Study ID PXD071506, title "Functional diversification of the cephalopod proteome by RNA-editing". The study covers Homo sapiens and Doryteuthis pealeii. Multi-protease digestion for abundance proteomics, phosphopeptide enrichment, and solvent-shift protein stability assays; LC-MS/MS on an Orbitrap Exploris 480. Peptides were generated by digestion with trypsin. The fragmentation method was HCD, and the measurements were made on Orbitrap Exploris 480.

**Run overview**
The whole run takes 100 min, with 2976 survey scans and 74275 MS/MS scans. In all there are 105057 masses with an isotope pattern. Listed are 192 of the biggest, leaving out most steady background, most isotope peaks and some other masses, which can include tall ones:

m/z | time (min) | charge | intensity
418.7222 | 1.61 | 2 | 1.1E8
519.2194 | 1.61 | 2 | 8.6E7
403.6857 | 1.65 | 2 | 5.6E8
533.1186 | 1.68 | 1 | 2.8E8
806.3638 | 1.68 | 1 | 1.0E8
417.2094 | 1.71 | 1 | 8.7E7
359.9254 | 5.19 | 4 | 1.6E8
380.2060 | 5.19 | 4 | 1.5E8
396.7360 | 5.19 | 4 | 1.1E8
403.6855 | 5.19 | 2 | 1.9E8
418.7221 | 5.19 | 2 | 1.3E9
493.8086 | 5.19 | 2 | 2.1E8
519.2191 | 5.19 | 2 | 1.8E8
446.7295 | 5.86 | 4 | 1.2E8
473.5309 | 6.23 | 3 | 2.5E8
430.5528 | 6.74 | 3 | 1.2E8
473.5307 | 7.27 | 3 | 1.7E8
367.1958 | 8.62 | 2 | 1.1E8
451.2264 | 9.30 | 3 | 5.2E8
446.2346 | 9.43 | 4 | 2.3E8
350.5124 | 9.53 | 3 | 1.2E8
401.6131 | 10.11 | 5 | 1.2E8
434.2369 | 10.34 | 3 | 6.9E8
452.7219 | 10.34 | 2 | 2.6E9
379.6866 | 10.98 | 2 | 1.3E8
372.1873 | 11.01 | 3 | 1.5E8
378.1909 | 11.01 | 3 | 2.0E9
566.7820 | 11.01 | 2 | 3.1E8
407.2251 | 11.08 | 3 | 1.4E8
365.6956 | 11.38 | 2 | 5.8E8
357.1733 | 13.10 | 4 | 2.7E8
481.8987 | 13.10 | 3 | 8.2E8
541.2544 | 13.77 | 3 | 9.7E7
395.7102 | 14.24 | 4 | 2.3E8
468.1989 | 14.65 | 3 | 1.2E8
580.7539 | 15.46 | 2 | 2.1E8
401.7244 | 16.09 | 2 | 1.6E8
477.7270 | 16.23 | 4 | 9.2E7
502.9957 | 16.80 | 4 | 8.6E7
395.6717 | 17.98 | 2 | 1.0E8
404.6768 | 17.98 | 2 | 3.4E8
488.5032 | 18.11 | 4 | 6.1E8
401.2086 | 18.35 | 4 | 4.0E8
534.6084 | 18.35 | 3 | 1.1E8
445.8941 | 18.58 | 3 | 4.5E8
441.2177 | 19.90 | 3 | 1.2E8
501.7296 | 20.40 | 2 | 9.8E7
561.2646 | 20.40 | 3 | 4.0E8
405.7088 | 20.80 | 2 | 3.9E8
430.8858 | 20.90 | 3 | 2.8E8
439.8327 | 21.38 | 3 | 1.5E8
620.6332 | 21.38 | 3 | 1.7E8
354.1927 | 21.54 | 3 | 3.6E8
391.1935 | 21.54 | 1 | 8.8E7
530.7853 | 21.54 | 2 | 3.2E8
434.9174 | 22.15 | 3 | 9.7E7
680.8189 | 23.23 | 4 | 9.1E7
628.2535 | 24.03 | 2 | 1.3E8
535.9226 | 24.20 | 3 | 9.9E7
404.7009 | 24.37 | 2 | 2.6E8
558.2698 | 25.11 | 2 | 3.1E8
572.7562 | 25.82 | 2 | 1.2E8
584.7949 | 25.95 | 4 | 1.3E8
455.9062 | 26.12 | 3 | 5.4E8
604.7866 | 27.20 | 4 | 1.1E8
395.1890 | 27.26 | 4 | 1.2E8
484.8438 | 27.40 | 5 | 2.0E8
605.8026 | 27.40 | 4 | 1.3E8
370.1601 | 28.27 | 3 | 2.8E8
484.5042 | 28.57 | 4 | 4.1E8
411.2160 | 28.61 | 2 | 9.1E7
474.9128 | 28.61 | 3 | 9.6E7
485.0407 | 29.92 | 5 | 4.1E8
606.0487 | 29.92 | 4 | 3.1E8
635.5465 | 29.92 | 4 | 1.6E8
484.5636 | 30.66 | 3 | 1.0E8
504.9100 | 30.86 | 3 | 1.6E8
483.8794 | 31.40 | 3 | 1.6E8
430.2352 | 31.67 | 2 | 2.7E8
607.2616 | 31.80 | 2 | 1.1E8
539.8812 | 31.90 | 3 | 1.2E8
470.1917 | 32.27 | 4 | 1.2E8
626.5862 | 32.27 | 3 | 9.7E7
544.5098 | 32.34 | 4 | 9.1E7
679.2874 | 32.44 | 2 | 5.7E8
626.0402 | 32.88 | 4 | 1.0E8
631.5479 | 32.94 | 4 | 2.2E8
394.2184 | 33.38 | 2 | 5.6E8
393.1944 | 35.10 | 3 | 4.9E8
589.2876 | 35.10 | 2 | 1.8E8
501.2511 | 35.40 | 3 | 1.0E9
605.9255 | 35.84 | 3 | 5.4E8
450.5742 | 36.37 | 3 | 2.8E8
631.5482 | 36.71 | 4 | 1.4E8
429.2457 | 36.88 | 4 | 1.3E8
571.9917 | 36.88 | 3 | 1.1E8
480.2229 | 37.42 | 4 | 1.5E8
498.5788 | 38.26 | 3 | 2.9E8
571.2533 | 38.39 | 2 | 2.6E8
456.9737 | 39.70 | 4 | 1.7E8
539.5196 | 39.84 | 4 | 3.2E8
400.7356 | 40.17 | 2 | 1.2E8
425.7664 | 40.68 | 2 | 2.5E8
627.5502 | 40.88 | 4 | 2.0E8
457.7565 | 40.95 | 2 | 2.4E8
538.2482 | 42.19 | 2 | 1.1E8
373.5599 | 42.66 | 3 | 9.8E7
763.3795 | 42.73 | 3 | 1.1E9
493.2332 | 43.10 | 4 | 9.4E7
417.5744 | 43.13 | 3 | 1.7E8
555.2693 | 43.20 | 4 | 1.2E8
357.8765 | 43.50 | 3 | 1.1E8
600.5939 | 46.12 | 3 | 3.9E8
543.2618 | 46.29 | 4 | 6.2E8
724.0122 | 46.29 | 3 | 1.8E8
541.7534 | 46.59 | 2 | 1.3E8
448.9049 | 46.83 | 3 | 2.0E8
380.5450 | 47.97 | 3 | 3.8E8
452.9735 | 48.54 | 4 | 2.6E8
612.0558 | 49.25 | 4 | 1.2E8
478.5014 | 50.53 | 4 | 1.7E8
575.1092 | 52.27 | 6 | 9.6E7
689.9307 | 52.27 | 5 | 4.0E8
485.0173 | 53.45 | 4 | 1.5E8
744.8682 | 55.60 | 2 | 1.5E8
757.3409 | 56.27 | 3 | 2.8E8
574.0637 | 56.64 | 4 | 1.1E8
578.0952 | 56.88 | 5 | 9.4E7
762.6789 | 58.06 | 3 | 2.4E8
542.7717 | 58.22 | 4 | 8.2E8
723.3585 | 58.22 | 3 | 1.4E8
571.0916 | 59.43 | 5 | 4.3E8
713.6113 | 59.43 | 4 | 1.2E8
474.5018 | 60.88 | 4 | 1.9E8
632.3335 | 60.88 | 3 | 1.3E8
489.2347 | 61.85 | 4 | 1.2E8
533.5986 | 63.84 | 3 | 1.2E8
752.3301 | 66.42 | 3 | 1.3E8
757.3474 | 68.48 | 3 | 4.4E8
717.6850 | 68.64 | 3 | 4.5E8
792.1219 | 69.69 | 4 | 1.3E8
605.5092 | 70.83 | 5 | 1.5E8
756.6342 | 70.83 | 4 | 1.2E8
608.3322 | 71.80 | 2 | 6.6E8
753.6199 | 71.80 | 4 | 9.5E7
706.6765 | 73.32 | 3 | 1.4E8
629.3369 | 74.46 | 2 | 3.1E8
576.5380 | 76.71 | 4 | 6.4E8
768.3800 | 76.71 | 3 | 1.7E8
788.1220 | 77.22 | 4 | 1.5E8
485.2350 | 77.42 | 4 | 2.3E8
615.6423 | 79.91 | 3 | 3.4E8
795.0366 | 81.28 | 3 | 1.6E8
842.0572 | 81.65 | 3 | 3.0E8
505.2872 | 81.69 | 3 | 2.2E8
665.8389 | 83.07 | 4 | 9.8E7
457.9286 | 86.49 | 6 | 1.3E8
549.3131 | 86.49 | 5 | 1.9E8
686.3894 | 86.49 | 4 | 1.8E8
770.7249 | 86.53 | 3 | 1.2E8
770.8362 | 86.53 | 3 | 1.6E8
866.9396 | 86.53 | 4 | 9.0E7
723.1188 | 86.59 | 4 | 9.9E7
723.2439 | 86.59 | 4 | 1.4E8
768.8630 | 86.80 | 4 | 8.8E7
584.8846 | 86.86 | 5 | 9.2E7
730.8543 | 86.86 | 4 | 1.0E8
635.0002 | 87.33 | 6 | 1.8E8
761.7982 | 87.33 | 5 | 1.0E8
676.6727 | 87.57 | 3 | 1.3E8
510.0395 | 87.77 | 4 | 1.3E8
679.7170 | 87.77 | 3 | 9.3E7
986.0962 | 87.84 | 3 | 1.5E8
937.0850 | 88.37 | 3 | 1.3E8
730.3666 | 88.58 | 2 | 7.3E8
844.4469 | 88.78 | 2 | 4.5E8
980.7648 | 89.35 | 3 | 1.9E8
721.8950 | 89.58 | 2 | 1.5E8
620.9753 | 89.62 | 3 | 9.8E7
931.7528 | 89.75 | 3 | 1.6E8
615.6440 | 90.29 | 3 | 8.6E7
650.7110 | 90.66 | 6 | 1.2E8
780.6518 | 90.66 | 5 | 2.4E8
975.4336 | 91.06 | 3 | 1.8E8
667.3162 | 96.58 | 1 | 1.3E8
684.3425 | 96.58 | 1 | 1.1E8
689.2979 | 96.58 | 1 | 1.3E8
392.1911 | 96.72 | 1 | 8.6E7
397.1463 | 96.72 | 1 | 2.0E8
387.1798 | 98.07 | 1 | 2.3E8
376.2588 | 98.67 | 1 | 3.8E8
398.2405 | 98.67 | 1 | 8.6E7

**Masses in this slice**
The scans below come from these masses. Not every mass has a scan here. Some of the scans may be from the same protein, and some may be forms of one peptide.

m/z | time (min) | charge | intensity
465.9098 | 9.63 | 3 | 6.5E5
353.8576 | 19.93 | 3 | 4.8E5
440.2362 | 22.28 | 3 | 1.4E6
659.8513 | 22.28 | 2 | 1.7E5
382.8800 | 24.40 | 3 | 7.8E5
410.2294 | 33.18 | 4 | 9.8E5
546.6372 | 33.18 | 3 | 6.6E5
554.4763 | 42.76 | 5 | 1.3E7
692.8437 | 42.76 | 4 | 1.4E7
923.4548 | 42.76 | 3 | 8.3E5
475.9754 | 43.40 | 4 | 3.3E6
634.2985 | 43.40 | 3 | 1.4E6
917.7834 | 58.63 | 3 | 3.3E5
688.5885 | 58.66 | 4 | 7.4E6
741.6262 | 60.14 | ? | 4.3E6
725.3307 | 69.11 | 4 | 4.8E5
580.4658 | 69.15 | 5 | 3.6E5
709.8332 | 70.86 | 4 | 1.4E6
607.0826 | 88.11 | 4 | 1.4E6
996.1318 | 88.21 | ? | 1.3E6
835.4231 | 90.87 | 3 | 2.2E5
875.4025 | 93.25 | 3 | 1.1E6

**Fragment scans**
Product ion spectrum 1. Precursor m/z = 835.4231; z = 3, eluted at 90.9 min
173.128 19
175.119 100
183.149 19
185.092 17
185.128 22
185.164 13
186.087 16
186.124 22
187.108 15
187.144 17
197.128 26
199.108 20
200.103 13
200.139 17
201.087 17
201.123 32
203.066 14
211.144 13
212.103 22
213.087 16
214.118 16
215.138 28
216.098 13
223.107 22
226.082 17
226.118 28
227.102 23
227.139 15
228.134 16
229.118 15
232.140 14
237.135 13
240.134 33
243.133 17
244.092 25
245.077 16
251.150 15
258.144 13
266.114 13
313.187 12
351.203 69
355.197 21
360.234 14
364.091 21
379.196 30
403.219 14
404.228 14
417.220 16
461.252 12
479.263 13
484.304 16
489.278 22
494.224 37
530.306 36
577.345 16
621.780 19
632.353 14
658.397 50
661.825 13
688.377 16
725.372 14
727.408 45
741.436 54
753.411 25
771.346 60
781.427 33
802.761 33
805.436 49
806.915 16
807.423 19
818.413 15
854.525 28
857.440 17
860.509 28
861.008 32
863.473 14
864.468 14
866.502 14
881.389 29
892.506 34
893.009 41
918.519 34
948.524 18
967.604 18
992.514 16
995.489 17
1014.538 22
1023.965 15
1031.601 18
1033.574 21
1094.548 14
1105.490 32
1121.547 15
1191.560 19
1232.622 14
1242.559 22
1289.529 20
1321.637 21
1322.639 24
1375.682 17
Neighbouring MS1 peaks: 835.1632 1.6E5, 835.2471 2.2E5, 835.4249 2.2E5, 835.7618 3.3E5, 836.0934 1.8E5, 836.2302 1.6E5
ID: [-17.0265]-QAT[+79.9663]LDEPEKVDLALIM[+15.9949]KLQNR
P(correct): 0.99
From: Myosin heavy chain V (MyoV, Q9U487, Doryteuthis pealeii)
Identified fragments: y1 (175.119); b3-H3PO4 (266.114); internal-PEK (355.197); b3 (364.091); b4-H3PO4 (379.196); y6^2 (403.219); y3 (417.220); b5-H3PO4 (494.224); y4 (530.306); y5 (658.397); y6-CH4SO (741.436); p-H3PO4^3 (802.761); y6 (805.436); y7-CH4SO (854.525); y15-CH4SO^2 (860.509); y15-CH4SO^2 13C (861.008); y15^2 (892.506); y15^2 13C (893.009); y7 (918.519); y16-NH3^2 (948.524); y8-CH4SO (967.604); y17^2 (1014.538); y8 (1031.601); b11-H3PO4 (1191.560); b11 (1289.529); b13-H3PO4 (1375.682)

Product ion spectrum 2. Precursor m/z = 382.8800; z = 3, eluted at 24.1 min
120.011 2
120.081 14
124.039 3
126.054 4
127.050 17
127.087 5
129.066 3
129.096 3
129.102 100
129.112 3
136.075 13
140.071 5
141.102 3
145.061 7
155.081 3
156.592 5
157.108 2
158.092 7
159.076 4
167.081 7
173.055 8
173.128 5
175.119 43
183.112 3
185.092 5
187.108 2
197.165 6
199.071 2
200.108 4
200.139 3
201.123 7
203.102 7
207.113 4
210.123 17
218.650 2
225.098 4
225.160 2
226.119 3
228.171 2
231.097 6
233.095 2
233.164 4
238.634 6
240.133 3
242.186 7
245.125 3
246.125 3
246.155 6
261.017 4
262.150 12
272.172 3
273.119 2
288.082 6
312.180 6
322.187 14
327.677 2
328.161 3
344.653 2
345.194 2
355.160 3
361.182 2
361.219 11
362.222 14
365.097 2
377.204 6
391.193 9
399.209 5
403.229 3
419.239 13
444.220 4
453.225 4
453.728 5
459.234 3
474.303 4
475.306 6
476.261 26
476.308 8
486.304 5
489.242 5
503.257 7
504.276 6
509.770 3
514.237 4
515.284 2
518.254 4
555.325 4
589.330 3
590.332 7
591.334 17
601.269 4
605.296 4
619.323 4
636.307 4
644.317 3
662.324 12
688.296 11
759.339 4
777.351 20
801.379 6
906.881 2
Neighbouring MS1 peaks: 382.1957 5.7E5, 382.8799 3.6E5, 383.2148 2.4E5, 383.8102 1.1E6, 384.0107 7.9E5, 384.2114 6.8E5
ID: KLKDGEGPFR
P(correct): 0.99
From: Myosin heavy chain V (MyoV, Q9U487, Doryteuthis pealeii)
Identified fragments: F immonium (120.081); R immonium (129.112); y1-H2O (157.108); y1-NH3 (158.092); y1 (175.119); y3^2 (210.123); b2-NH3 (225.160); y4^2 (238.634); b2 (242.186); y2 (322.187); b6-NH3^2 (327.677); p-NH3^3 (377.204); y3 (419.239); y8-H2O^2 (444.220); y8^2 (453.225); y4-NH3 (459.234); y4 (476.261); y9^2 (509.770); y6-H2O (644.317); y6 (662.324); y7-H2O (759.339); y7 (777.351)

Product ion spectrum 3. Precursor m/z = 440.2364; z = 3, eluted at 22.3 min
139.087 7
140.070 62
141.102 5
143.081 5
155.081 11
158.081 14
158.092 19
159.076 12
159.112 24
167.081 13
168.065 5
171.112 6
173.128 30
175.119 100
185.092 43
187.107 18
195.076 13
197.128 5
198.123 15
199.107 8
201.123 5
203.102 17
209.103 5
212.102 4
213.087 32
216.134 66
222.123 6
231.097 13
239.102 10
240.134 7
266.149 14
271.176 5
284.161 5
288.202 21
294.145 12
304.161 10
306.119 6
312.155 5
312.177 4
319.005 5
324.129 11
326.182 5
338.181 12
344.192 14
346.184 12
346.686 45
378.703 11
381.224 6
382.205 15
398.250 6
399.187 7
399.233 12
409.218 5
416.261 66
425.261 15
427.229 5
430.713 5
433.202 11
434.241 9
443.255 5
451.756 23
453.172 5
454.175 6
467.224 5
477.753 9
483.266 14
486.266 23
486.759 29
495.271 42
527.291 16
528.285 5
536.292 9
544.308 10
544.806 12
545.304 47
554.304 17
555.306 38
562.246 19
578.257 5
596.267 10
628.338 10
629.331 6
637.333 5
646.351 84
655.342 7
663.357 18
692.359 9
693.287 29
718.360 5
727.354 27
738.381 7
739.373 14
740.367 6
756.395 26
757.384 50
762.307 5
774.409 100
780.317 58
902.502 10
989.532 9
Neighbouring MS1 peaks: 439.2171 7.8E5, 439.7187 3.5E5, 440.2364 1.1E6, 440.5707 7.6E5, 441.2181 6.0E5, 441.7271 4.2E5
ID: ETVSKQTEQIR
P(correct): 0.99
From: Myosin heavy chain V (MyoV, Q9U487, Doryteuthis pealeii)
Identified fragments: y1-NH3 (158.092); internal-VS-CO (159.112); internal-TV-CO (173.128); y1 (175.119); internal-VS (187.107); internal-SK-H2O (198.123); internal-TV (201.123); a2 (203.102); b2-H2O (213.087); internal-SK (216.134); b2 (231.097); y2-NH3 (271.176); y2 (288.202); b3-H2O (312.155); internal-SKQ-H2O (326.182); internal-SKQ (344.192); y3-H2O (398.250); b4-H2O (399.187); y3-NH3 (399.233); y3 (416.261); y7^2 (451.756); y8-H2O^2 (486.266); y8-NH3^2 (486.759); y8^2 (495.271); y4-H2O (527.291); y9-NH3^2 (536.292); y9^2 (544.806); y5-H2O (628.338); y5 (646.351); b6-H2O (655.342); y7 (902.502); y8 (989.532)

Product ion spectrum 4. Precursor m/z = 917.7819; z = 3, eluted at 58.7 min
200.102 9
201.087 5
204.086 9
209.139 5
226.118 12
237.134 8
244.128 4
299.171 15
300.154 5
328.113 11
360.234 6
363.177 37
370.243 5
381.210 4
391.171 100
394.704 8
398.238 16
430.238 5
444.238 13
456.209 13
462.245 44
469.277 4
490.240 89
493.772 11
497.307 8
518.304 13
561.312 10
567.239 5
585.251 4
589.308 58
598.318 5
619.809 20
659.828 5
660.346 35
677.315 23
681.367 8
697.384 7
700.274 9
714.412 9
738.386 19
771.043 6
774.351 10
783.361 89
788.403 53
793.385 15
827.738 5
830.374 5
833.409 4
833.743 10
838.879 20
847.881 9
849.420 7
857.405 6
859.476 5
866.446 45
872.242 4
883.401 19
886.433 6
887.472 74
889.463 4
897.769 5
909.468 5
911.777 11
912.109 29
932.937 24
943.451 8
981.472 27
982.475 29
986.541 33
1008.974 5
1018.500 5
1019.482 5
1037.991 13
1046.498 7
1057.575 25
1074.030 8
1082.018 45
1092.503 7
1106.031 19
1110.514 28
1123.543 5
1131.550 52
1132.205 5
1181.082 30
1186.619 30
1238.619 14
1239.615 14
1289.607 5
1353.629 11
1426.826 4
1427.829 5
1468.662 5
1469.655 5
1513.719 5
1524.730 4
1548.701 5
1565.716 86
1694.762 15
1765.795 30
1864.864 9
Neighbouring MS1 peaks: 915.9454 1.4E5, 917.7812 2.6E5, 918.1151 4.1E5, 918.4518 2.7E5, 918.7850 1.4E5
ID: [-17.0265]-QAAHVVAQVVAEPDDKEDQGYGTGKR
P(correct): 0.99
From: Myosin heavy chain V (MyoV, Q9U487, Doryteuthis pealeii)
Identified fragments: internal-AQ (200.102); internal-AE (201.087); internal-HV-CO (209.139); a3 (226.118); internal-HV (237.134); internal-DK (244.128); internal-VAQ (299.171); internal-VAE (300.154); internal-PDD (328.113); y3 (360.234); a4 (363.177); b4 (391.171); b8^2 (394.704); internal-VVAQ (398.238); b9^2 (444.238); internal-PDDK (456.209); a5 (462.245); b5 (490.240); b10^2 (493.772); y5 (518.304); a6 (561.312); internal-PDDKE (585.251); b6 (589.308); y11^2 (619.809); b7 (660.346); y12^2 (677.315); y6 (681.367); internal-PDDKED (700.274); y7 (738.386); y14-H2O^2 (774.351); y14^2 (783.361); b8 (788.403); y23^3 (833.409); y23^3 13C (833.743); y15-H2O^2 (838.879); y15^2 (847.881); y8-NH3 (849.420); a9 (859.476); y8 (866.446); y16^2 (883.401); b9 (887.472); p-H2O^3 (911.777); p-NH3^3 (912.109); y17^2 (932.937); b18^2 (943.451); y9 (981.472); y18^2 (982.475); b10 (986.541); y19-NH3^2 (1037.991); y19^2 (1046.498); b11 (1057.575); y20^2 (1082.018); y10-H2O (1092.503); y10 (1110.514); y21^2 (1131.550); y22^2 (1181.082); b12 (1186.619); y11 (1238.619); y11 13C (1239.615); y12 (1353.629); y13 (1468.662); y13 13C (1469.655); b15 (1513.719); y14-NH3 (1548.701); y14 (1565.716); y15 (1694.762); y16 (1765.795); y17 (1864.864)

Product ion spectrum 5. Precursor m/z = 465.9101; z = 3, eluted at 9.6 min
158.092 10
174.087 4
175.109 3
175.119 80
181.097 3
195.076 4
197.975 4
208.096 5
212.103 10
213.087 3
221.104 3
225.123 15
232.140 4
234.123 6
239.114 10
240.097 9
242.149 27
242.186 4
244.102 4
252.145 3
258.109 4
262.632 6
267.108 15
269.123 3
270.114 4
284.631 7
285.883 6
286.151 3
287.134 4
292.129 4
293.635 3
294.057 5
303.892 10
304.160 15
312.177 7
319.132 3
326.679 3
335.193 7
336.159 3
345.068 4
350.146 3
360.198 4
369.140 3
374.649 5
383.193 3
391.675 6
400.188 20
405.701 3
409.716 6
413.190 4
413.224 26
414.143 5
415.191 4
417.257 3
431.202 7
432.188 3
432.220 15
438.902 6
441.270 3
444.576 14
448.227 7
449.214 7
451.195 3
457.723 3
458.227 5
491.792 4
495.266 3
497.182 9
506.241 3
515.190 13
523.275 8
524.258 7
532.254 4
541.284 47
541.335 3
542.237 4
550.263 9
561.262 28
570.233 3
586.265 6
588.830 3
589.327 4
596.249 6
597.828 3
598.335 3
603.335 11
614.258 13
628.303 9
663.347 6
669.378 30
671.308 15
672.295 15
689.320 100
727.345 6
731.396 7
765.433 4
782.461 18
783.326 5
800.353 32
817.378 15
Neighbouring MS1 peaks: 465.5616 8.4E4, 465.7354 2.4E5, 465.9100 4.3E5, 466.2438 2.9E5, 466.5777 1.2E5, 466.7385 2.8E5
ID: HEM[+15.9949]TVLKQTHR
P(correct): 0.99
From: Myosin heavy chain V (MyoV, Q9U487, Doryteuthis pealeii)
Identified fragments: y1-NH3 (158.092); y1 (175.119); a2 (239.114); y4-NH3^2 (262.632); b2 (267.108); y2 (312.177); y5-NH3^2 (326.679); y5^2 (335.193); b3-CH4SO (350.146); y3 (413.224); b3 (414.143); y7^2 (441.270); p-CH4SO^3 (444.576); b4-CH4SO (451.195); y8^2 (491.792); internal-KQTH (495.266); b4-H2O (497.182); b4 (515.190); y4-H2O (523.275); y4-NH3 (524.258); y4 (541.284); b5-CH4SO (550.263); a5 (586.265); b5-H2O (596.249); b5 (614.258); b6-CH4SO (663.347); y5 (669.378); b6 (727.345); y6-NH3 (765.433); y6 (782.461)

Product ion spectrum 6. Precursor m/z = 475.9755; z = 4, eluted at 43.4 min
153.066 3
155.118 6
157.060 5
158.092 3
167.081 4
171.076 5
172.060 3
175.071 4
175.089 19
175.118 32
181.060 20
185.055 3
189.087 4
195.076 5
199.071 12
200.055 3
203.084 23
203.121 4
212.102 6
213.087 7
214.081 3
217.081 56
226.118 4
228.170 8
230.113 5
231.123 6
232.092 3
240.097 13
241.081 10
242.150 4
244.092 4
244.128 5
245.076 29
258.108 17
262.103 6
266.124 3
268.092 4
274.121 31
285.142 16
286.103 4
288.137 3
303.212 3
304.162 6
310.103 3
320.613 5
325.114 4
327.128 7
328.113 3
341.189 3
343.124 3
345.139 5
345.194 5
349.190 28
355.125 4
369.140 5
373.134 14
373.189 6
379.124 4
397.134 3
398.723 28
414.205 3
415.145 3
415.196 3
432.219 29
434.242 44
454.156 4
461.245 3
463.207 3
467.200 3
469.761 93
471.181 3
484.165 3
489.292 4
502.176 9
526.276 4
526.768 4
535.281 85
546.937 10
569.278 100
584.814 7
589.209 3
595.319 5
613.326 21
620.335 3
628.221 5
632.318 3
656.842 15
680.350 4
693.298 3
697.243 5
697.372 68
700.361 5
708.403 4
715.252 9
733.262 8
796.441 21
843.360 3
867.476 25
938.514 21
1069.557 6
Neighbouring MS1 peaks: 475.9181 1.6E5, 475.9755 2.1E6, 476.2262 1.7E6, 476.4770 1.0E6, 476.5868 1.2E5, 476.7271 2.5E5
ID: DEQESSGVMAAVKHQER
P(correct): 0.99
From: Myosin heavy chain V (MyoV, Q9U487, Doryteuthis pealeii)
Identified fragments: internal-SS-H2O (157.060); y1-NH3 (158.092); internal-SS (175.071); internal-MA-CO (175.089); y1 (175.118); internal-MA (203.084); internal-SSG-H2O (214.081); a2 (217.081); internal-SGV-H2O (226.118); internal-VK (228.170); internal-EQ-CO (230.113); internal-SSG (232.092); internal-EQ-H2O (240.097); internal-AAV (242.150); internal-SGV (244.128); b2 (245.076); internal-EQ (258.108); internal-HQ (266.124); internal-MAA (274.121); y4^2 (285.142); internal-GVM (288.137); y2 (304.162); a3 (345.139); y5^2 (349.190); b3-H2O (355.125); b3 (373.134); internal-VMAA (373.189); y6^2 (398.723); y3-H2O (414.205); y3-NH3 (415.196); y3 (432.219); y7^2 (434.242); y8-NH3^2 (461.245); y8^2 (469.761); b4-H2O (484.165); b4 (502.176); y9-H2O^2 (526.276); y9-NH3^2 (526.768); y9^2 (535.281); y4 (569.278); y10^2 (584.814); b5 (589.209); y11^2 (613.326); y12^2 (656.842); y5-NH3 (680.350); y5 (697.372); y13^2 (700.361); b7-H2O (715.252); b7 (733.262); y6 (796.441); y7 (867.476); y8 (938.514); y9 (1069.557)

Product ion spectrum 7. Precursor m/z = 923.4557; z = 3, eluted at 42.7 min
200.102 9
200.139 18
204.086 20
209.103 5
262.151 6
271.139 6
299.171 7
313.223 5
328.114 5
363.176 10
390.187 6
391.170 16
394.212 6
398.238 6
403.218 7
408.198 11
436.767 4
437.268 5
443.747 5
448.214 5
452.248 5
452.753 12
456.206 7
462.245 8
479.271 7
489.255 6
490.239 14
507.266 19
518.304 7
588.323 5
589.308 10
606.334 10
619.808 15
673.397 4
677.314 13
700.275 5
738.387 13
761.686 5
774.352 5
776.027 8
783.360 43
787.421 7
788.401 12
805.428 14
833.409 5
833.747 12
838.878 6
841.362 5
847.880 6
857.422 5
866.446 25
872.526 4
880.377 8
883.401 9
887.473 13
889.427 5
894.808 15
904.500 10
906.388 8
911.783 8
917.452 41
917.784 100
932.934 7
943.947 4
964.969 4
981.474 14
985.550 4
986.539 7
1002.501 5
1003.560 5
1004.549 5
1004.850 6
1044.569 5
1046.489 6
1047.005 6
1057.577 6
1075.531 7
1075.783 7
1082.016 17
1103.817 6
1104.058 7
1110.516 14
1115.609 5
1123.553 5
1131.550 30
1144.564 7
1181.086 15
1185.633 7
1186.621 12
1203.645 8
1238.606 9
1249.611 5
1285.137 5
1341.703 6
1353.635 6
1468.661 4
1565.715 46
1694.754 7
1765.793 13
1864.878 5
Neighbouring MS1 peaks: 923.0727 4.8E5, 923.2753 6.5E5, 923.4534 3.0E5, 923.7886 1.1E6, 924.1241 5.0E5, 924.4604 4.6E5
Relative to scan 4, this peptide measures about 17.02 Da heavier. Shared peaks include scan 4's y16^2, y17, y17^2, y19^2, y20^2, y21^2, y22^2 and y23^3. Shifted by that mass, divided by the ion's charge: scan 4's b4 to 408.198, b5 to 507.266, b6 to 606.334, b8 to 805.428, b8^2 to 403.218.
ID: QAAHVVAQVVAEPDDKEDQGYGTGKR
P(correct): 0.99
From: Myosin heavy chain V (MyoV, Q9U487, Doryteuthis pealeii)
Identified fragments: b2 (200.102); internal-AH (209.103); b3 (271.139); internal-VAQ (299.171); internal-PDD (328.114); b4-H2O (390.187); b4-NH3 (391.170); b8-H2O^2 (394.212); internal-VVAQ (398.238); b8^2 (403.218); b4 (408.198); b9-H2O^2 (443.747); b9^2 (452.753); internal-PDDK (456.206); a5 (479.271); b5-H2O (489.255); b5-NH3 (490.239); b5 (507.266); y5 (518.304); b6-H2O (588.323); b6-NH3 (589.308); b6 (606.334); y11^2 (619.808); y12^2 (677.314); internal-PDDKED (700.275); y7 (738.387); y14-H2O^2 (774.352); y14^2 (783.360); b8-H2O (787.421); b8-NH3 (788.401); b8 (805.428); y23^3 (833.409); y23^3 13C (833.747); y15-H2O^2 (838.878); y15^2 (847.880); y8 (866.446); y16^2 (883.401); b9-NH3 (887.473); b9 (904.500); p-H2O^3 (917.452); p-NH3^3 (917.784); y17^2 (932.934); y9 (981.474); b10-H2O (985.550); b10-NH3 (986.539); b10 (1003.560); y19^2 (1046.489); b11-NH3 (1057.577); y20^2 (1082.016); y10 (1110.516); y21^2 (1131.550); y22^2 (1181.086); b12-H2O (1185.633); b12-NH3 (1186.621); b12 (1203.645); y11 (1238.606); y23^2 (1249.611); y24^2 (1285.137); y12 (1353.635); y13 (1468.661); y14 (1565.715); y15 (1694.754); y16 (1765.793); y17 (1864.878)

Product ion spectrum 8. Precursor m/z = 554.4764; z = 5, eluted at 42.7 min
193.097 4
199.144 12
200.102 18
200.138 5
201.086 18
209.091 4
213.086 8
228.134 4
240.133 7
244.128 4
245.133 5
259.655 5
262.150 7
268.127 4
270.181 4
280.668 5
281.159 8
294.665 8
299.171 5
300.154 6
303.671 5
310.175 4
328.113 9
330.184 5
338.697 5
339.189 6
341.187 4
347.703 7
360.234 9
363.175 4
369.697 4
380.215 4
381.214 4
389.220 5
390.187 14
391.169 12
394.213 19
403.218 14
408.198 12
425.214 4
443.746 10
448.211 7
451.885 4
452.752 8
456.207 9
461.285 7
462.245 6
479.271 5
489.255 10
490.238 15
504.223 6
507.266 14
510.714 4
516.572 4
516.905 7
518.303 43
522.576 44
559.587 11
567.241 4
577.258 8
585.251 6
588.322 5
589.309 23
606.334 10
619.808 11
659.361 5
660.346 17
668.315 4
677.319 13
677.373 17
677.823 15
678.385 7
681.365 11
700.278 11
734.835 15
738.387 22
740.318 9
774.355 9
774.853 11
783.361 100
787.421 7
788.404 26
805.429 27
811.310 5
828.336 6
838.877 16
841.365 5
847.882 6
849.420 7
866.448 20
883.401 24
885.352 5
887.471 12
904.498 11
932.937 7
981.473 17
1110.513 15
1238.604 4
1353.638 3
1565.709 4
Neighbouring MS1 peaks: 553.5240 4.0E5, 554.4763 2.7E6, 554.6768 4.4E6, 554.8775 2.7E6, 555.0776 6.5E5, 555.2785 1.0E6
The same neutral mass as scan 7, at another charge and at about the same time. Recurring here: scan 7's y11^2, y12, y12^2, y14, y14^2, y15^2, y16^2 and y17^2.
ID: QAAHVVAQVVAEPDDKEDQGYGTGKR
P(correct): 0.99
From: Myosin heavy chain V (MyoV, Q9U487, Doryteuthis pealeii)
Identified fragments: internal-VV (199.144); b2 (200.102); internal-QV-CO (200.138); internal-AE (201.086); internal-PD (213.086); internal-QV (228.134); internal-DK (244.128); b5-H2O^2 (245.133); y5^2 (259.655); internal-VVA (270.181); b6-H2O^2 (294.665); internal-VAQ (299.171); internal-VAE (300.154); b6^2 (303.671); internal-PDD (328.113); b7-H2O^2 (330.184); b7^2 (339.189); y6^2 (341.187); y3 (360.234); y7^2 (369.697); b4-H2O (390.187); b4-NH3 (391.169); b8-H2O^2 (394.213); b8^2 (403.218); b4 (408.198); y8-NH3^2 (425.214); b9-H2O^2 (443.746); y12^3 (451.885); b9^2 (452.752); internal-PDDK (456.207); y4 (461.285); a5 (479.271); b5-H2O (489.255); b5-NH3 (490.238); b5 (507.266); y5 (518.303); y14^3 (522.576); internal-PDDKE (585.251); b6-H2O (588.322); b6-NH3 (589.309); b6 (606.334); y11^2 (619.808); b7-H2O (659.361); b7-NH3 (660.346); y12-H2O^2 (668.315); y12^2 (677.319); b7 (677.373); y12^2 13C (677.823); y6 (681.365); internal-PDDKED (700.278); y13^2 (734.835); y7 (738.387); y14-H2O^2 (774.355); y14-NH3^2 (774.853); y14^2 (783.361); b8-H2O (787.421); b8-NH3 (788.404); b8 (805.429); y15-H2O^2 (838.877); y15^2 (847.882); y8-NH3 (849.420); y8 (866.448); y16^2 (883.401); b9-NH3 (887.471); b9 (904.498); y17^2 (932.937); y9 (981.473); y10 (1110.513); y11 (1238.604); y12 (1353.638); y14 (1565.709)

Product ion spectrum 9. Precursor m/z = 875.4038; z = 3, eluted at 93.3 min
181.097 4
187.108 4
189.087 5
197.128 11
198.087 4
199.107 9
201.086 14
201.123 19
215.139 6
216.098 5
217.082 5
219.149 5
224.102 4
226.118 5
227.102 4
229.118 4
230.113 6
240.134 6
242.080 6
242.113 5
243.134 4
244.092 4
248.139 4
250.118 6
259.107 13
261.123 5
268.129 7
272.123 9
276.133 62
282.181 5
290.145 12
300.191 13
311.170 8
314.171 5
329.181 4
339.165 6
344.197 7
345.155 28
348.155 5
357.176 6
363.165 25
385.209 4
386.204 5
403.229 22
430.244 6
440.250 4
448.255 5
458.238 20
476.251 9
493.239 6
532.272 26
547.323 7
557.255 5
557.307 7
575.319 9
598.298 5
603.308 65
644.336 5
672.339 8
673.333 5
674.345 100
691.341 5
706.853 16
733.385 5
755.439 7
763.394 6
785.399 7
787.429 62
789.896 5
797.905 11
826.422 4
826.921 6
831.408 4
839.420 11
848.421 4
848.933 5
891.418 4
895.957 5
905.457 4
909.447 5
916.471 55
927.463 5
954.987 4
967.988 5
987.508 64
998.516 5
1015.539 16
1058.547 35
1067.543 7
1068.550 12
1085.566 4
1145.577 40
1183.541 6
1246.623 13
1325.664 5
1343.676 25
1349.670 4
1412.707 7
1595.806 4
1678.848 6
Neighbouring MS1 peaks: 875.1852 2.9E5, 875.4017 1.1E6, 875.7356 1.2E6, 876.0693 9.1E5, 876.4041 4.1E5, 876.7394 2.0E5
ID: FQSLVSATS[+79.9663]LS[+79.9663]PTSAAEIAAELDR
P(correct): 0.50
Other possibilities: FQSLVSAT[+79.9663]SLS[+79.9663]PTSAAEIAAELDR (0.40); FQSLVS[+79.9663]ATSLS[+79.9663]PTSAAEIAAELDR (0.05)
The fragments leave the site open.
From: Myosin heavy chain V (MyoV, Q9U487, Doryteuthis pealeii)
Identified fragments for the leading candidate: internal-PT-H2O (181.097); internal-VS (187.108); internal-TS (189.087); internal-QS-H2O (198.087); internal-PT (199.107); internal-AE (201.086); internal-SL (201.123); internal-EI-CO (215.139); internal-QS (216.098); internal-LD (229.118); internal-SAA (230.113); internal-EI (243.134); a2 (248.139); b2-NH3 (259.107); internal-AAE (272.123); b2 (276.133); internal-SLV-H2O (282.181); y2 (290.145); internal-SLV (300.191); internal-QSL-H2O (311.170); internal-AEI (314.171); internal-QSL (329.181); b3-H2O (345.155); internal-PTSA (357.176); b3 (363.165); y7-H2O^2 (385.209); y3-NH3 (386.204); y3 (403.229); a4 (448.255); b4-H2O (458.238); b4 (476.251); y4 (532.272); a5 (547.323); internal-PTSAAE (557.255); b5-H2O (557.307); b5 (575.319); y5 (603.308); b6-H2O (644.336); y13^2 (672.339); y6 (674.345); y14-H3PO4^2 (706.853); b7 (733.385); y15-H3PO4^2 (763.394); y7 (787.429); y8 (916.471); y9 (987.508); y10 (1058.547); y11 (1145.577); b11-H3PO4 (1183.541); y12 (1246.623); y13-H2O (1325.664); y13 (1343.676); y14-H3PO4 (1412.707)

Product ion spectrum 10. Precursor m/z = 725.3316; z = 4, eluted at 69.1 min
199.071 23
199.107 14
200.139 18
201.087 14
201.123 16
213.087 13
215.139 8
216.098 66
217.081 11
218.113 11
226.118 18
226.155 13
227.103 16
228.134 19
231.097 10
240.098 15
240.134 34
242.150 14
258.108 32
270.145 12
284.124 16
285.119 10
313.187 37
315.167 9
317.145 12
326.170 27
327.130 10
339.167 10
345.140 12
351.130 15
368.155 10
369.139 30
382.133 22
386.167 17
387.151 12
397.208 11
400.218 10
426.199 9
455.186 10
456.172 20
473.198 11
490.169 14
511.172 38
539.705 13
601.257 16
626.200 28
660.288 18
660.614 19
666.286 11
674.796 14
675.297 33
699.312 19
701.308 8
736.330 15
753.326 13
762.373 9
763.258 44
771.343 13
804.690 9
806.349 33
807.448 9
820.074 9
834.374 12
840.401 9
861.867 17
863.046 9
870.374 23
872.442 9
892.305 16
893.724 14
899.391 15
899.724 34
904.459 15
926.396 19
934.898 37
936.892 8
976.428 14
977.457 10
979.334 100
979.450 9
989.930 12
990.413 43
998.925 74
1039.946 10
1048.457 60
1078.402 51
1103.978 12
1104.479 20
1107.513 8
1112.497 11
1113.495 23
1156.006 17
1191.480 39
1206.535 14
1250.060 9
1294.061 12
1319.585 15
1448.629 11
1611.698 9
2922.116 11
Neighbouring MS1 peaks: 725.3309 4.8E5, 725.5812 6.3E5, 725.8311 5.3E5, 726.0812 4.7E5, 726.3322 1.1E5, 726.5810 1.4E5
ID: AIQSSTSQVQEQYEKLVSEHDNC[+119.0041]R
P(correct): 0.85
Other possibilities: other (0.15)
From: Myosin heavy chain V (MyoV, Q9U487, Doryteuthis pealeii)
Identified fragments: y2^2 (199.071); internal-QV-CO (200.139); internal-QS (216.098); internal-SE (217.081); internal-QV (228.134); internal-QE-H2O (240.098); internal-IQ (242.150); internal-QE (258.108); b3 (313.187); internal-SQV (315.167); internal-TSQ (317.145); internal-QEQ-H2O (368.155); y5^2 (382.133); internal-QEQ (386.167); b4 (400.218); y7^2 (490.169); y3 (511.172); y8^2 (539.705); y4 (626.200); y10^2 (660.288); y15^3 (666.286); y16^3 (699.312); y5 (763.258); y19^3 (804.690); y12^2 (806.349); y13-NH3^2 (861.867); y13^2 (870.374); y6 (892.305); y14-NH3^2 (926.396); y14^2 (934.898); y7 (979.334); y15-H2O^2 (989.930); y15-NH3^2 (990.413); y15^2 (998.925); y16-NH3^2 (1039.946); y16^2 (1048.457); y8 (1078.402); y17-NH3^2 (1103.978); y17-NH3^2 13C (1104.479); y17^2 (1112.497); y18^2 (1156.006); y9 (1191.480); y19^2 (1206.535); y20^2 (1250.060); y10 (1319.585); y11 (1448.629); y12 (1611.698)

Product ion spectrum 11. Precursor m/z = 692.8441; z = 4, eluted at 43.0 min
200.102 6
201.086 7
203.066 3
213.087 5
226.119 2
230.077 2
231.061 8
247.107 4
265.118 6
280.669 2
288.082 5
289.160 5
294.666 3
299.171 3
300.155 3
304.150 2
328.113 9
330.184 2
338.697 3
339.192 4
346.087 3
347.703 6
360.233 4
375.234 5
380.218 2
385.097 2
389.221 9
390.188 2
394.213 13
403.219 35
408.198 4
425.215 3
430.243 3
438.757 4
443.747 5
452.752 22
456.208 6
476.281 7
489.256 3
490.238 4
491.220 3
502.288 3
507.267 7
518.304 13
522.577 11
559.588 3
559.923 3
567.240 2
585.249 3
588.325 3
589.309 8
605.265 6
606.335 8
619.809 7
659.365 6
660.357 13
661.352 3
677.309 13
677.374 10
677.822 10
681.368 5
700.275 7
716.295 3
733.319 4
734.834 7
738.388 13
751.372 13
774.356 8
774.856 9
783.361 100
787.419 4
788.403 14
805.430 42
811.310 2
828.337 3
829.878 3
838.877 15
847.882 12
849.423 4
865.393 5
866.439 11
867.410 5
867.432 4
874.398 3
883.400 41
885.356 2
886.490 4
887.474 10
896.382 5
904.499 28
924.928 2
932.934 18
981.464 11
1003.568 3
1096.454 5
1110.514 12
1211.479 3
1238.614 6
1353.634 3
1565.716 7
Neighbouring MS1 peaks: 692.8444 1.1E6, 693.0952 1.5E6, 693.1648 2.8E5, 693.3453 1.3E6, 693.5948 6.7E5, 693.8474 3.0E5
The same neutral mass as scan 8, at another charge and at about the same time. Recurring here: that scan's y12, y13^2, y14, y14^2, y14^3, y15^2, y16^2 and y17^2.
ID: QAAHVVAQVVAEPDDKEDQGYGTGKR
P(correct): 0.99
From: Myosin heavy chain V (MyoV, Q9U487, Doryteuthis pealeii)
Identified fragments: b2 (200.102); internal-AE (201.086); internal-DD-CO (203.066); internal-PD (213.087); internal-DD (231.061); b6-H2O^2 (294.666); internal-VAQ (299.171); internal-VAE (300.155); internal-PDD (328.113); b7-H2O^2 (330.184); b7^2 (339.192); y3 (360.233); b4-H2O (390.188); b8-H2O^2 (394.213); b8^2 (403.219); b4 (408.198); y8-NH3^2 (425.215); b9-H2O^2 (443.747); b9^2 (452.752); internal-PDDK (456.208); b5-H2O (489.256); b5-NH3 (490.238); b10^2 (502.288); b5 (507.267); y5 (518.304); y14^3 (522.577); internal-PDDKE (585.249); b6-H2O (588.325); b6-NH3 (589.309); b6 (606.335); y11^2 (619.809); b7-H2O (659.365); b7 (677.374); y6 (681.368); internal-PDDKED (700.275); y13^2 (734.834); y7 (738.388); y14-H2O^2 (774.356); y14-H2O^2 13C (774.856); y14^2 (783.361); b8-H2O (787.419); b8-NH3 (788.403); b8 (805.430); y15-H2O^2 (838.877); y15^2 (847.882); y8-NH3 (849.423); y8 (866.439); y16-H2O^2 (874.398); y16^2 (883.400); b9-H2O (886.490); b9-NH3 (887.474); b9 (904.499); y17^2 (932.934); b10 (1003.568); y10 (1110.514); y11 (1238.614); y12 (1353.634); y14 (1565.716)

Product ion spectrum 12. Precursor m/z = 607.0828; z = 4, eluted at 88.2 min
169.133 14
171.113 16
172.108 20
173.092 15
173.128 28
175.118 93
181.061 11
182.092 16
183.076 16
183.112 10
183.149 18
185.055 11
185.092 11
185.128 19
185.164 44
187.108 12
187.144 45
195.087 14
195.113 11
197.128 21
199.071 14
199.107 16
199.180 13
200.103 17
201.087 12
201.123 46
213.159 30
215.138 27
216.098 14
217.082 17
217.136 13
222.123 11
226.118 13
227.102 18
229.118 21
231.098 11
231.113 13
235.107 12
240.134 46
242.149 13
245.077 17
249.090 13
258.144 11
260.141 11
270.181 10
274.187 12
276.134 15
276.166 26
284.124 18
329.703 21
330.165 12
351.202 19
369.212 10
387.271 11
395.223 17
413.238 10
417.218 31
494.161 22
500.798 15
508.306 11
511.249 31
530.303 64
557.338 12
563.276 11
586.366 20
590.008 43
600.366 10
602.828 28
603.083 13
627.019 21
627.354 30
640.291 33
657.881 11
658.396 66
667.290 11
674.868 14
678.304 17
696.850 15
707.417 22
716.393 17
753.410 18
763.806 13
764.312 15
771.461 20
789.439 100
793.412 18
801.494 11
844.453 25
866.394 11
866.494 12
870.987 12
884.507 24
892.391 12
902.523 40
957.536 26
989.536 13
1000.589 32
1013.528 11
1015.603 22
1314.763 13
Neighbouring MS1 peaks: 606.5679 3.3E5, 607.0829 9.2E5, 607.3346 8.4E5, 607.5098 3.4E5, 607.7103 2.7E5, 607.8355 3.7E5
Compared with scan 1, this peptide measures about 78.95 Da lighter. Recurring here: scan 1's y1, y3, y4 and y5.
ID: QATLDEPEKVDLALIMKLQNR
P(correct): 0.99
From: Myosin heavy chain V (MyoV, Q9U487, Doryteuthis pealeii)
Identified fragments: a2 (172.108); internal-AT (173.092); y1 (175.118); b2-H2O (182.092); b2-NH3 (183.076); internal-LA (185.128); internal-TL-CO (187.144); internal-TL-H2O (197.128); internal-EP-CO (199.107); b2 (200.103); internal-LD-CO (201.123); internal-TL (215.138); internal-DE-CO (217.082); internal-EP (227.102); internal-LD (229.118); internal-EK-H2O (240.134); internal-LQ (242.149); internal-DE (245.077); internal-EK (258.144); internal-MK (260.141); b3-NH3 (284.124); y5^2 (329.703); internal-TLD (330.165); y6^2 (395.223); internal-DLAL (413.238); y3 (417.218); y8^2 (508.306); b5-H2O (511.249); y4 (530.303); y15^3 (590.008); y10^2 (600.366); p-NH3^4 (602.828); p-NH3^4 13C (603.083); b6-H2O (640.291); y11^2 (657.881); y5 (658.396); b13-H2O^2 (696.850); y12^2 (707.417); y13^2 (771.461); y6 (789.439); b8-H2O (866.394); y15^2 (884.507); y7 (902.523); y8 (1015.603); y11 (1314.763)

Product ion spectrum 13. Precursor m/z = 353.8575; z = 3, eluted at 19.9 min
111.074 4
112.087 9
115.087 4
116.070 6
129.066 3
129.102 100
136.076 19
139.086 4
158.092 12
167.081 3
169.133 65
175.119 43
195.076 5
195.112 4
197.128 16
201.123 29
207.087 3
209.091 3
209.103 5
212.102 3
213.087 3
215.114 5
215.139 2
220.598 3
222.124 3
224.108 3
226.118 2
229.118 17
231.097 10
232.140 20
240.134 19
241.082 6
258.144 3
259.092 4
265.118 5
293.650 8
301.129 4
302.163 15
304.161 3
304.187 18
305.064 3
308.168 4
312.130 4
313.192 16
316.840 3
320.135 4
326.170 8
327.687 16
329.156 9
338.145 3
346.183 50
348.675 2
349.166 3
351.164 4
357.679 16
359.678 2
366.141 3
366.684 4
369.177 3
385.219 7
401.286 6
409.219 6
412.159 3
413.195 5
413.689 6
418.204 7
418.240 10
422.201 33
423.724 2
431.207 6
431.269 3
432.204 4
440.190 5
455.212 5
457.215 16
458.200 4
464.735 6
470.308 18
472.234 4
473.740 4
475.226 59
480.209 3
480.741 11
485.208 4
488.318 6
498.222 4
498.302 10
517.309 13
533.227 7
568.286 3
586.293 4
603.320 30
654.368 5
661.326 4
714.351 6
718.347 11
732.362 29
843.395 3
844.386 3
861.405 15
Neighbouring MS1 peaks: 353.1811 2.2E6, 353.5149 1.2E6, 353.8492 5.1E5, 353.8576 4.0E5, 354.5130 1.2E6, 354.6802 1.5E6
ID: VVFQAPNER
P(correct): 0.95
From: Myosin heavy chain V (MyoV, Q9U487, Doryteuthis pealeii)
Identified fragments: R-NH3 immonium (112.087); y1-NH3 (158.092); y1 (175.119); y5^2 (293.650); y2 (304.161); y6-H2O^2 (348.675); y6-NH3^2 (349.166); y6^2 (357.679); y3 (418.204); y8-NH3^2 (472.234); y5-H2O (568.286); y5 (586.293); y6 (714.351); y7-NH3 (844.386)

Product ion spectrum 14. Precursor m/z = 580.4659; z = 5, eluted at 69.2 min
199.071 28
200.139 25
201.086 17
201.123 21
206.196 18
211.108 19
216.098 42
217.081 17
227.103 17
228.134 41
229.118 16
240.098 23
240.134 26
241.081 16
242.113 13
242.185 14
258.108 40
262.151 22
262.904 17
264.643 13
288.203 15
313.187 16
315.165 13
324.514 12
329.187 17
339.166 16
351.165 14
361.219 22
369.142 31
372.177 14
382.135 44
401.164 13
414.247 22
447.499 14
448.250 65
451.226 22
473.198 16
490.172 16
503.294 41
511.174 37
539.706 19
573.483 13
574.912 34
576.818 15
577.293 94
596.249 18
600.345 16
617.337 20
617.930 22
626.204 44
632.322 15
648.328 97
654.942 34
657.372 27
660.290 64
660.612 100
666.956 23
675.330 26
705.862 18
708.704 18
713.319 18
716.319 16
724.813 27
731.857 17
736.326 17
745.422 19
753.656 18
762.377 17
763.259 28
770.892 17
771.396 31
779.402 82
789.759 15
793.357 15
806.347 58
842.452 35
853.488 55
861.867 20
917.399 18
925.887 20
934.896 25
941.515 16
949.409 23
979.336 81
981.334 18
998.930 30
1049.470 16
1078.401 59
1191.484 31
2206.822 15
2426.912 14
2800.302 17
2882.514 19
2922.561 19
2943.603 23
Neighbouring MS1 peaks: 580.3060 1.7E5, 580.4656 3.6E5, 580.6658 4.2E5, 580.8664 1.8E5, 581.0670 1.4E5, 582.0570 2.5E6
The same neutral mass as scan 10, at another charge and at about the same time. Recurring here: scan 10's y7^2, y8, y8^2, y9, y10^2, y12^2, y14^2 and y15^2.
ID: AIQSSTSQVQEQYEKLVSEHDNC[+119.0041]R
P(correct): 0.85
Other possibilities: other (0.15)
From: Myosin heavy chain V (MyoV, Q9U487, Doryteuthis pealeii)
Identified fragments: y2^2 (199.071); b3 (313.187); internal-SQV (315.165); y5^2 (382.135); y7^2 (490.172); y3 (511.174); y8^2 (539.706); y9^2 (596.249); y4 (626.204); y10^2 (660.290); b7 (675.330); y11^2 (724.813); y5 (763.259); y12^2 (806.347); y13-NH3^2 (861.867); y14-H2O^2 (925.887); y14^2 (934.896); y7 (979.336); y15^2 (998.930); y8 (1078.401); y9 (1191.484)

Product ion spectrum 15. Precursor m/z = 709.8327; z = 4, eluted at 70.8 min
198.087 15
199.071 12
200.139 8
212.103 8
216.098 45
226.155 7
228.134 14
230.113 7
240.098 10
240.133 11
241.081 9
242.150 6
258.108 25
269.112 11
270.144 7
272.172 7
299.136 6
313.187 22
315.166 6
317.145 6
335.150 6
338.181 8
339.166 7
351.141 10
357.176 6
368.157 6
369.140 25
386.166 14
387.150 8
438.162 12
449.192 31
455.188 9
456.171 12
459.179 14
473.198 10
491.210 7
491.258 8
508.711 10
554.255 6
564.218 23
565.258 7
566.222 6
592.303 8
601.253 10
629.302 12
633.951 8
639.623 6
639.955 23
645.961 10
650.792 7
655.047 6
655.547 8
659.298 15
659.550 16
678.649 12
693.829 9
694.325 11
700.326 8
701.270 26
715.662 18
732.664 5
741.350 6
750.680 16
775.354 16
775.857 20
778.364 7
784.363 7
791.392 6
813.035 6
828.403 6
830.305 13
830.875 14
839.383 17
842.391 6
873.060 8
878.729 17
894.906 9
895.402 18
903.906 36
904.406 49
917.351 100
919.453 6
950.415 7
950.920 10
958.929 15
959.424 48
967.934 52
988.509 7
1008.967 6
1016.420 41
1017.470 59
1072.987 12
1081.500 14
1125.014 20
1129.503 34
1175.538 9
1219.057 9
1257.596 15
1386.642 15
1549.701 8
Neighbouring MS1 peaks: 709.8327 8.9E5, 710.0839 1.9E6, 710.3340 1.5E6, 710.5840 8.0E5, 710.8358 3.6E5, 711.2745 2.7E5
Relative to scan 14, the neutral mass is about 61.99 Da lighter. Recurring here: scan 14's b3. Shifted by that mass, divided by the ion's charge: that scan's y3 to 449.192, y4 to 564.218, y5 to 701.270, y5^2 to 351.141, y7 to 917.351.
ID: AIQSSTSQVQEQYEKLVSEHDNC[+57.0215]R
P(correct): 0.99
From: Myosin heavy chain V (MyoV, Q9U487, Doryteuthis pealeii)
Identified fragments: internal-QS-H2O (198.087); internal-QV-CO (200.139); internal-QS (216.098); internal-QV (228.134); internal-QE-CO (230.113); internal-QE-H2O (240.098); internal-IQ (242.150); internal-QE (258.108); internal-TSQ-H2O (299.136); b3 (313.187); internal-SQV (315.166); internal-TSQ (317.145); y2 (335.150); internal-VQE-H2O (339.166); y5^2 (351.141); internal-VQE (357.176); internal-QEQ-H2O (368.157); internal-QEQ (386.166); y3 (449.192); y7^2 (459.179); y8^2 (508.711); y4 (564.218); y9^2 (565.258); y10^2 (629.302); y16^3 (678.649); y11^2 (693.829); y11^2 13C (694.325); y5 (701.270); y12^2 (775.354); y12^2 13C (775.857); y20^3 (813.035); y13-NH3^2 (830.875); y13^2 (839.383); y14-H2O^2 (894.906); y14-H2O^2 13C (895.402); y14^2 (903.906); y14^2 13C (904.406); y7 (917.351); y15-H2O^2 (958.929); y15-NH3^2 (959.424); y15^2 (967.934); y8 (1016.420); y16^2 (1017.470); y17-NH3^2 (1072.987); y17^2 (1081.500); y18^2 (1125.014); y9 (1129.503); y19^2 (1175.538); y20^2 (1219.057); y10 (1257.596); y11 (1386.642); y12 (1549.701)

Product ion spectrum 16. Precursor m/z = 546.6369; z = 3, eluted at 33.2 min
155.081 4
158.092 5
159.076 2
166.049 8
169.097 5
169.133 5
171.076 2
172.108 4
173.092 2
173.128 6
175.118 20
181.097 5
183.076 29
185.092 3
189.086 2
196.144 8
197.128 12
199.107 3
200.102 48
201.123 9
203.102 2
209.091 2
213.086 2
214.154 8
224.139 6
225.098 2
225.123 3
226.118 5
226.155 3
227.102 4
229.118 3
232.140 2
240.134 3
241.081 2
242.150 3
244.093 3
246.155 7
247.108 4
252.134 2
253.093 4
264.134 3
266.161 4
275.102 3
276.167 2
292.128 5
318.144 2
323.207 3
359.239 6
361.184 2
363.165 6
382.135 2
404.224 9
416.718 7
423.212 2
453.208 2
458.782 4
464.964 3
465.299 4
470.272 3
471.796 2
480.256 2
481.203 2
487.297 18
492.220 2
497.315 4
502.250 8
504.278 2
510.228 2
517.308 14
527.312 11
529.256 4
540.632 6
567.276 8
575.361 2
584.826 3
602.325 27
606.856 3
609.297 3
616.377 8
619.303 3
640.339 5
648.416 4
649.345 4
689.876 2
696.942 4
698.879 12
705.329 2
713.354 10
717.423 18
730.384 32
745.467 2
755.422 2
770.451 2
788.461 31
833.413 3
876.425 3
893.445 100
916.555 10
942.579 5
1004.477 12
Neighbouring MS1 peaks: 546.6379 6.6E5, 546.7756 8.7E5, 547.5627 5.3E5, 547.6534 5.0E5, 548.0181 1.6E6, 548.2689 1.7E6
ID: QLVEDHKATVIQTR
P(correct): 0.99
From: Myosin heavy chain V (MyoV, Q9U487, Doryteuthis pealeii)
Identified fragments: y1-NH3 (158.092); y1 (175.118); a2 (214.154); b2-H2O (224.139); b2-NH3 (225.123); b2 (242.150); y2 (276.167); b3-H2O (323.207); internal-EDH (382.135); y3 (404.224); b7-H2O^2 (416.718); y8^2 (458.782); internal-VEDH (481.203); internal-EDHK (510.228); y4 (517.308); y9^2 (527.312); p-H2O^3 (540.632); b5-H2O (567.276); y10^2 (584.826); y5 (616.377); y11-H2O^2 (640.339); y11^2 (649.345); y12-H2O^2 (689.876); y12^2 (698.879); y6 (717.423); y13^2 (755.422); y7-H2O (770.451); y7 (788.461); b7-NH3 (833.413); y8 (916.555)

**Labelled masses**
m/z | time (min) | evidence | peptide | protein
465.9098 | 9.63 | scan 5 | HEM[+15.9949]TVLKQTHR | MyoV
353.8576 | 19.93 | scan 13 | VVFQAPNER | MyoV
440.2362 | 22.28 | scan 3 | ETVSKQTEQIR | MyoV
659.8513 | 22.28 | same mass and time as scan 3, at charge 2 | ETVSKQTEQIR | MyoV
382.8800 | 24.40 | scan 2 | KLKDGEGPFR | MyoV
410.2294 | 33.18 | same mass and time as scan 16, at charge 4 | QLVEDHKATVIQTR | MyoV
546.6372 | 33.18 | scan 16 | QLVEDHKATVIQTR | MyoV
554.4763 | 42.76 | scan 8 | QAAHVVAQVVAEPDDKEDQGYGTGKR | MyoV
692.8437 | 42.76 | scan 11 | QAAHVVAQVVAEPDDKEDQGYGTGKR | MyoV
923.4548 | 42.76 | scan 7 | QAAHVVAQVVAEPDDKEDQGYGTGKR | MyoV
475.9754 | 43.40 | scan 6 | DEQESSGVMAAVKHQER | MyoV
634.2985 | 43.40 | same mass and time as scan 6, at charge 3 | DEQESSGVMAAVKHQER | MyoV
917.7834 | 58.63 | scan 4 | [-17.0265]-QAAHVVAQVVAEPDDKEDQGYGTGKR | MyoV
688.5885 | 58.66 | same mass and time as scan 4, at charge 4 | [-17.0265]-QAAHVVAQVVAEPDDKEDQGYGTGKR | MyoV
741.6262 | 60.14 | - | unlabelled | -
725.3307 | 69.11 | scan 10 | AIQSSTSQVQEQYEKLVSEHDNC[+119.0041]R | MyoV
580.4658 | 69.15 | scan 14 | AIQSSTSQVQEQYEKLVSEHDNC[+119.0041]R | MyoV
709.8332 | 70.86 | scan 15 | AIQSSTSQVQEQYEKLVSEHDNC[+57.0215]R | MyoV
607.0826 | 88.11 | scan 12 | QATLDEPEKVDLALIMKLQNR | MyoV
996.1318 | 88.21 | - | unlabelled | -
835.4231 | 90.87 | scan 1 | [-17.0265]-QAT[+79.9663]LDEPEKVDLALIM[+15.9949]KLQNR | MyoV
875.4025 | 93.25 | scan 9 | FQSLVSATS[+79.9663]LS[+79.9663]PTSAAEIAAELDR (site uncertain) | MyoV

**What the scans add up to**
- Scans 1, 2, 3, 4, 5, 6, 7, 8, 9, 10, 11, 12, 13, 14, 15 and 16: 10 peptides of Myosin heavy chain V (MyoV, Q9U487, Doryteuthis pealeii). These scans cover residues 249-257, 848-861, 937-960, 1078-1088, 1120-1145, 1162-1182, 1394-1404, 1416-1425 and 1427-1467 of its 1849 residues.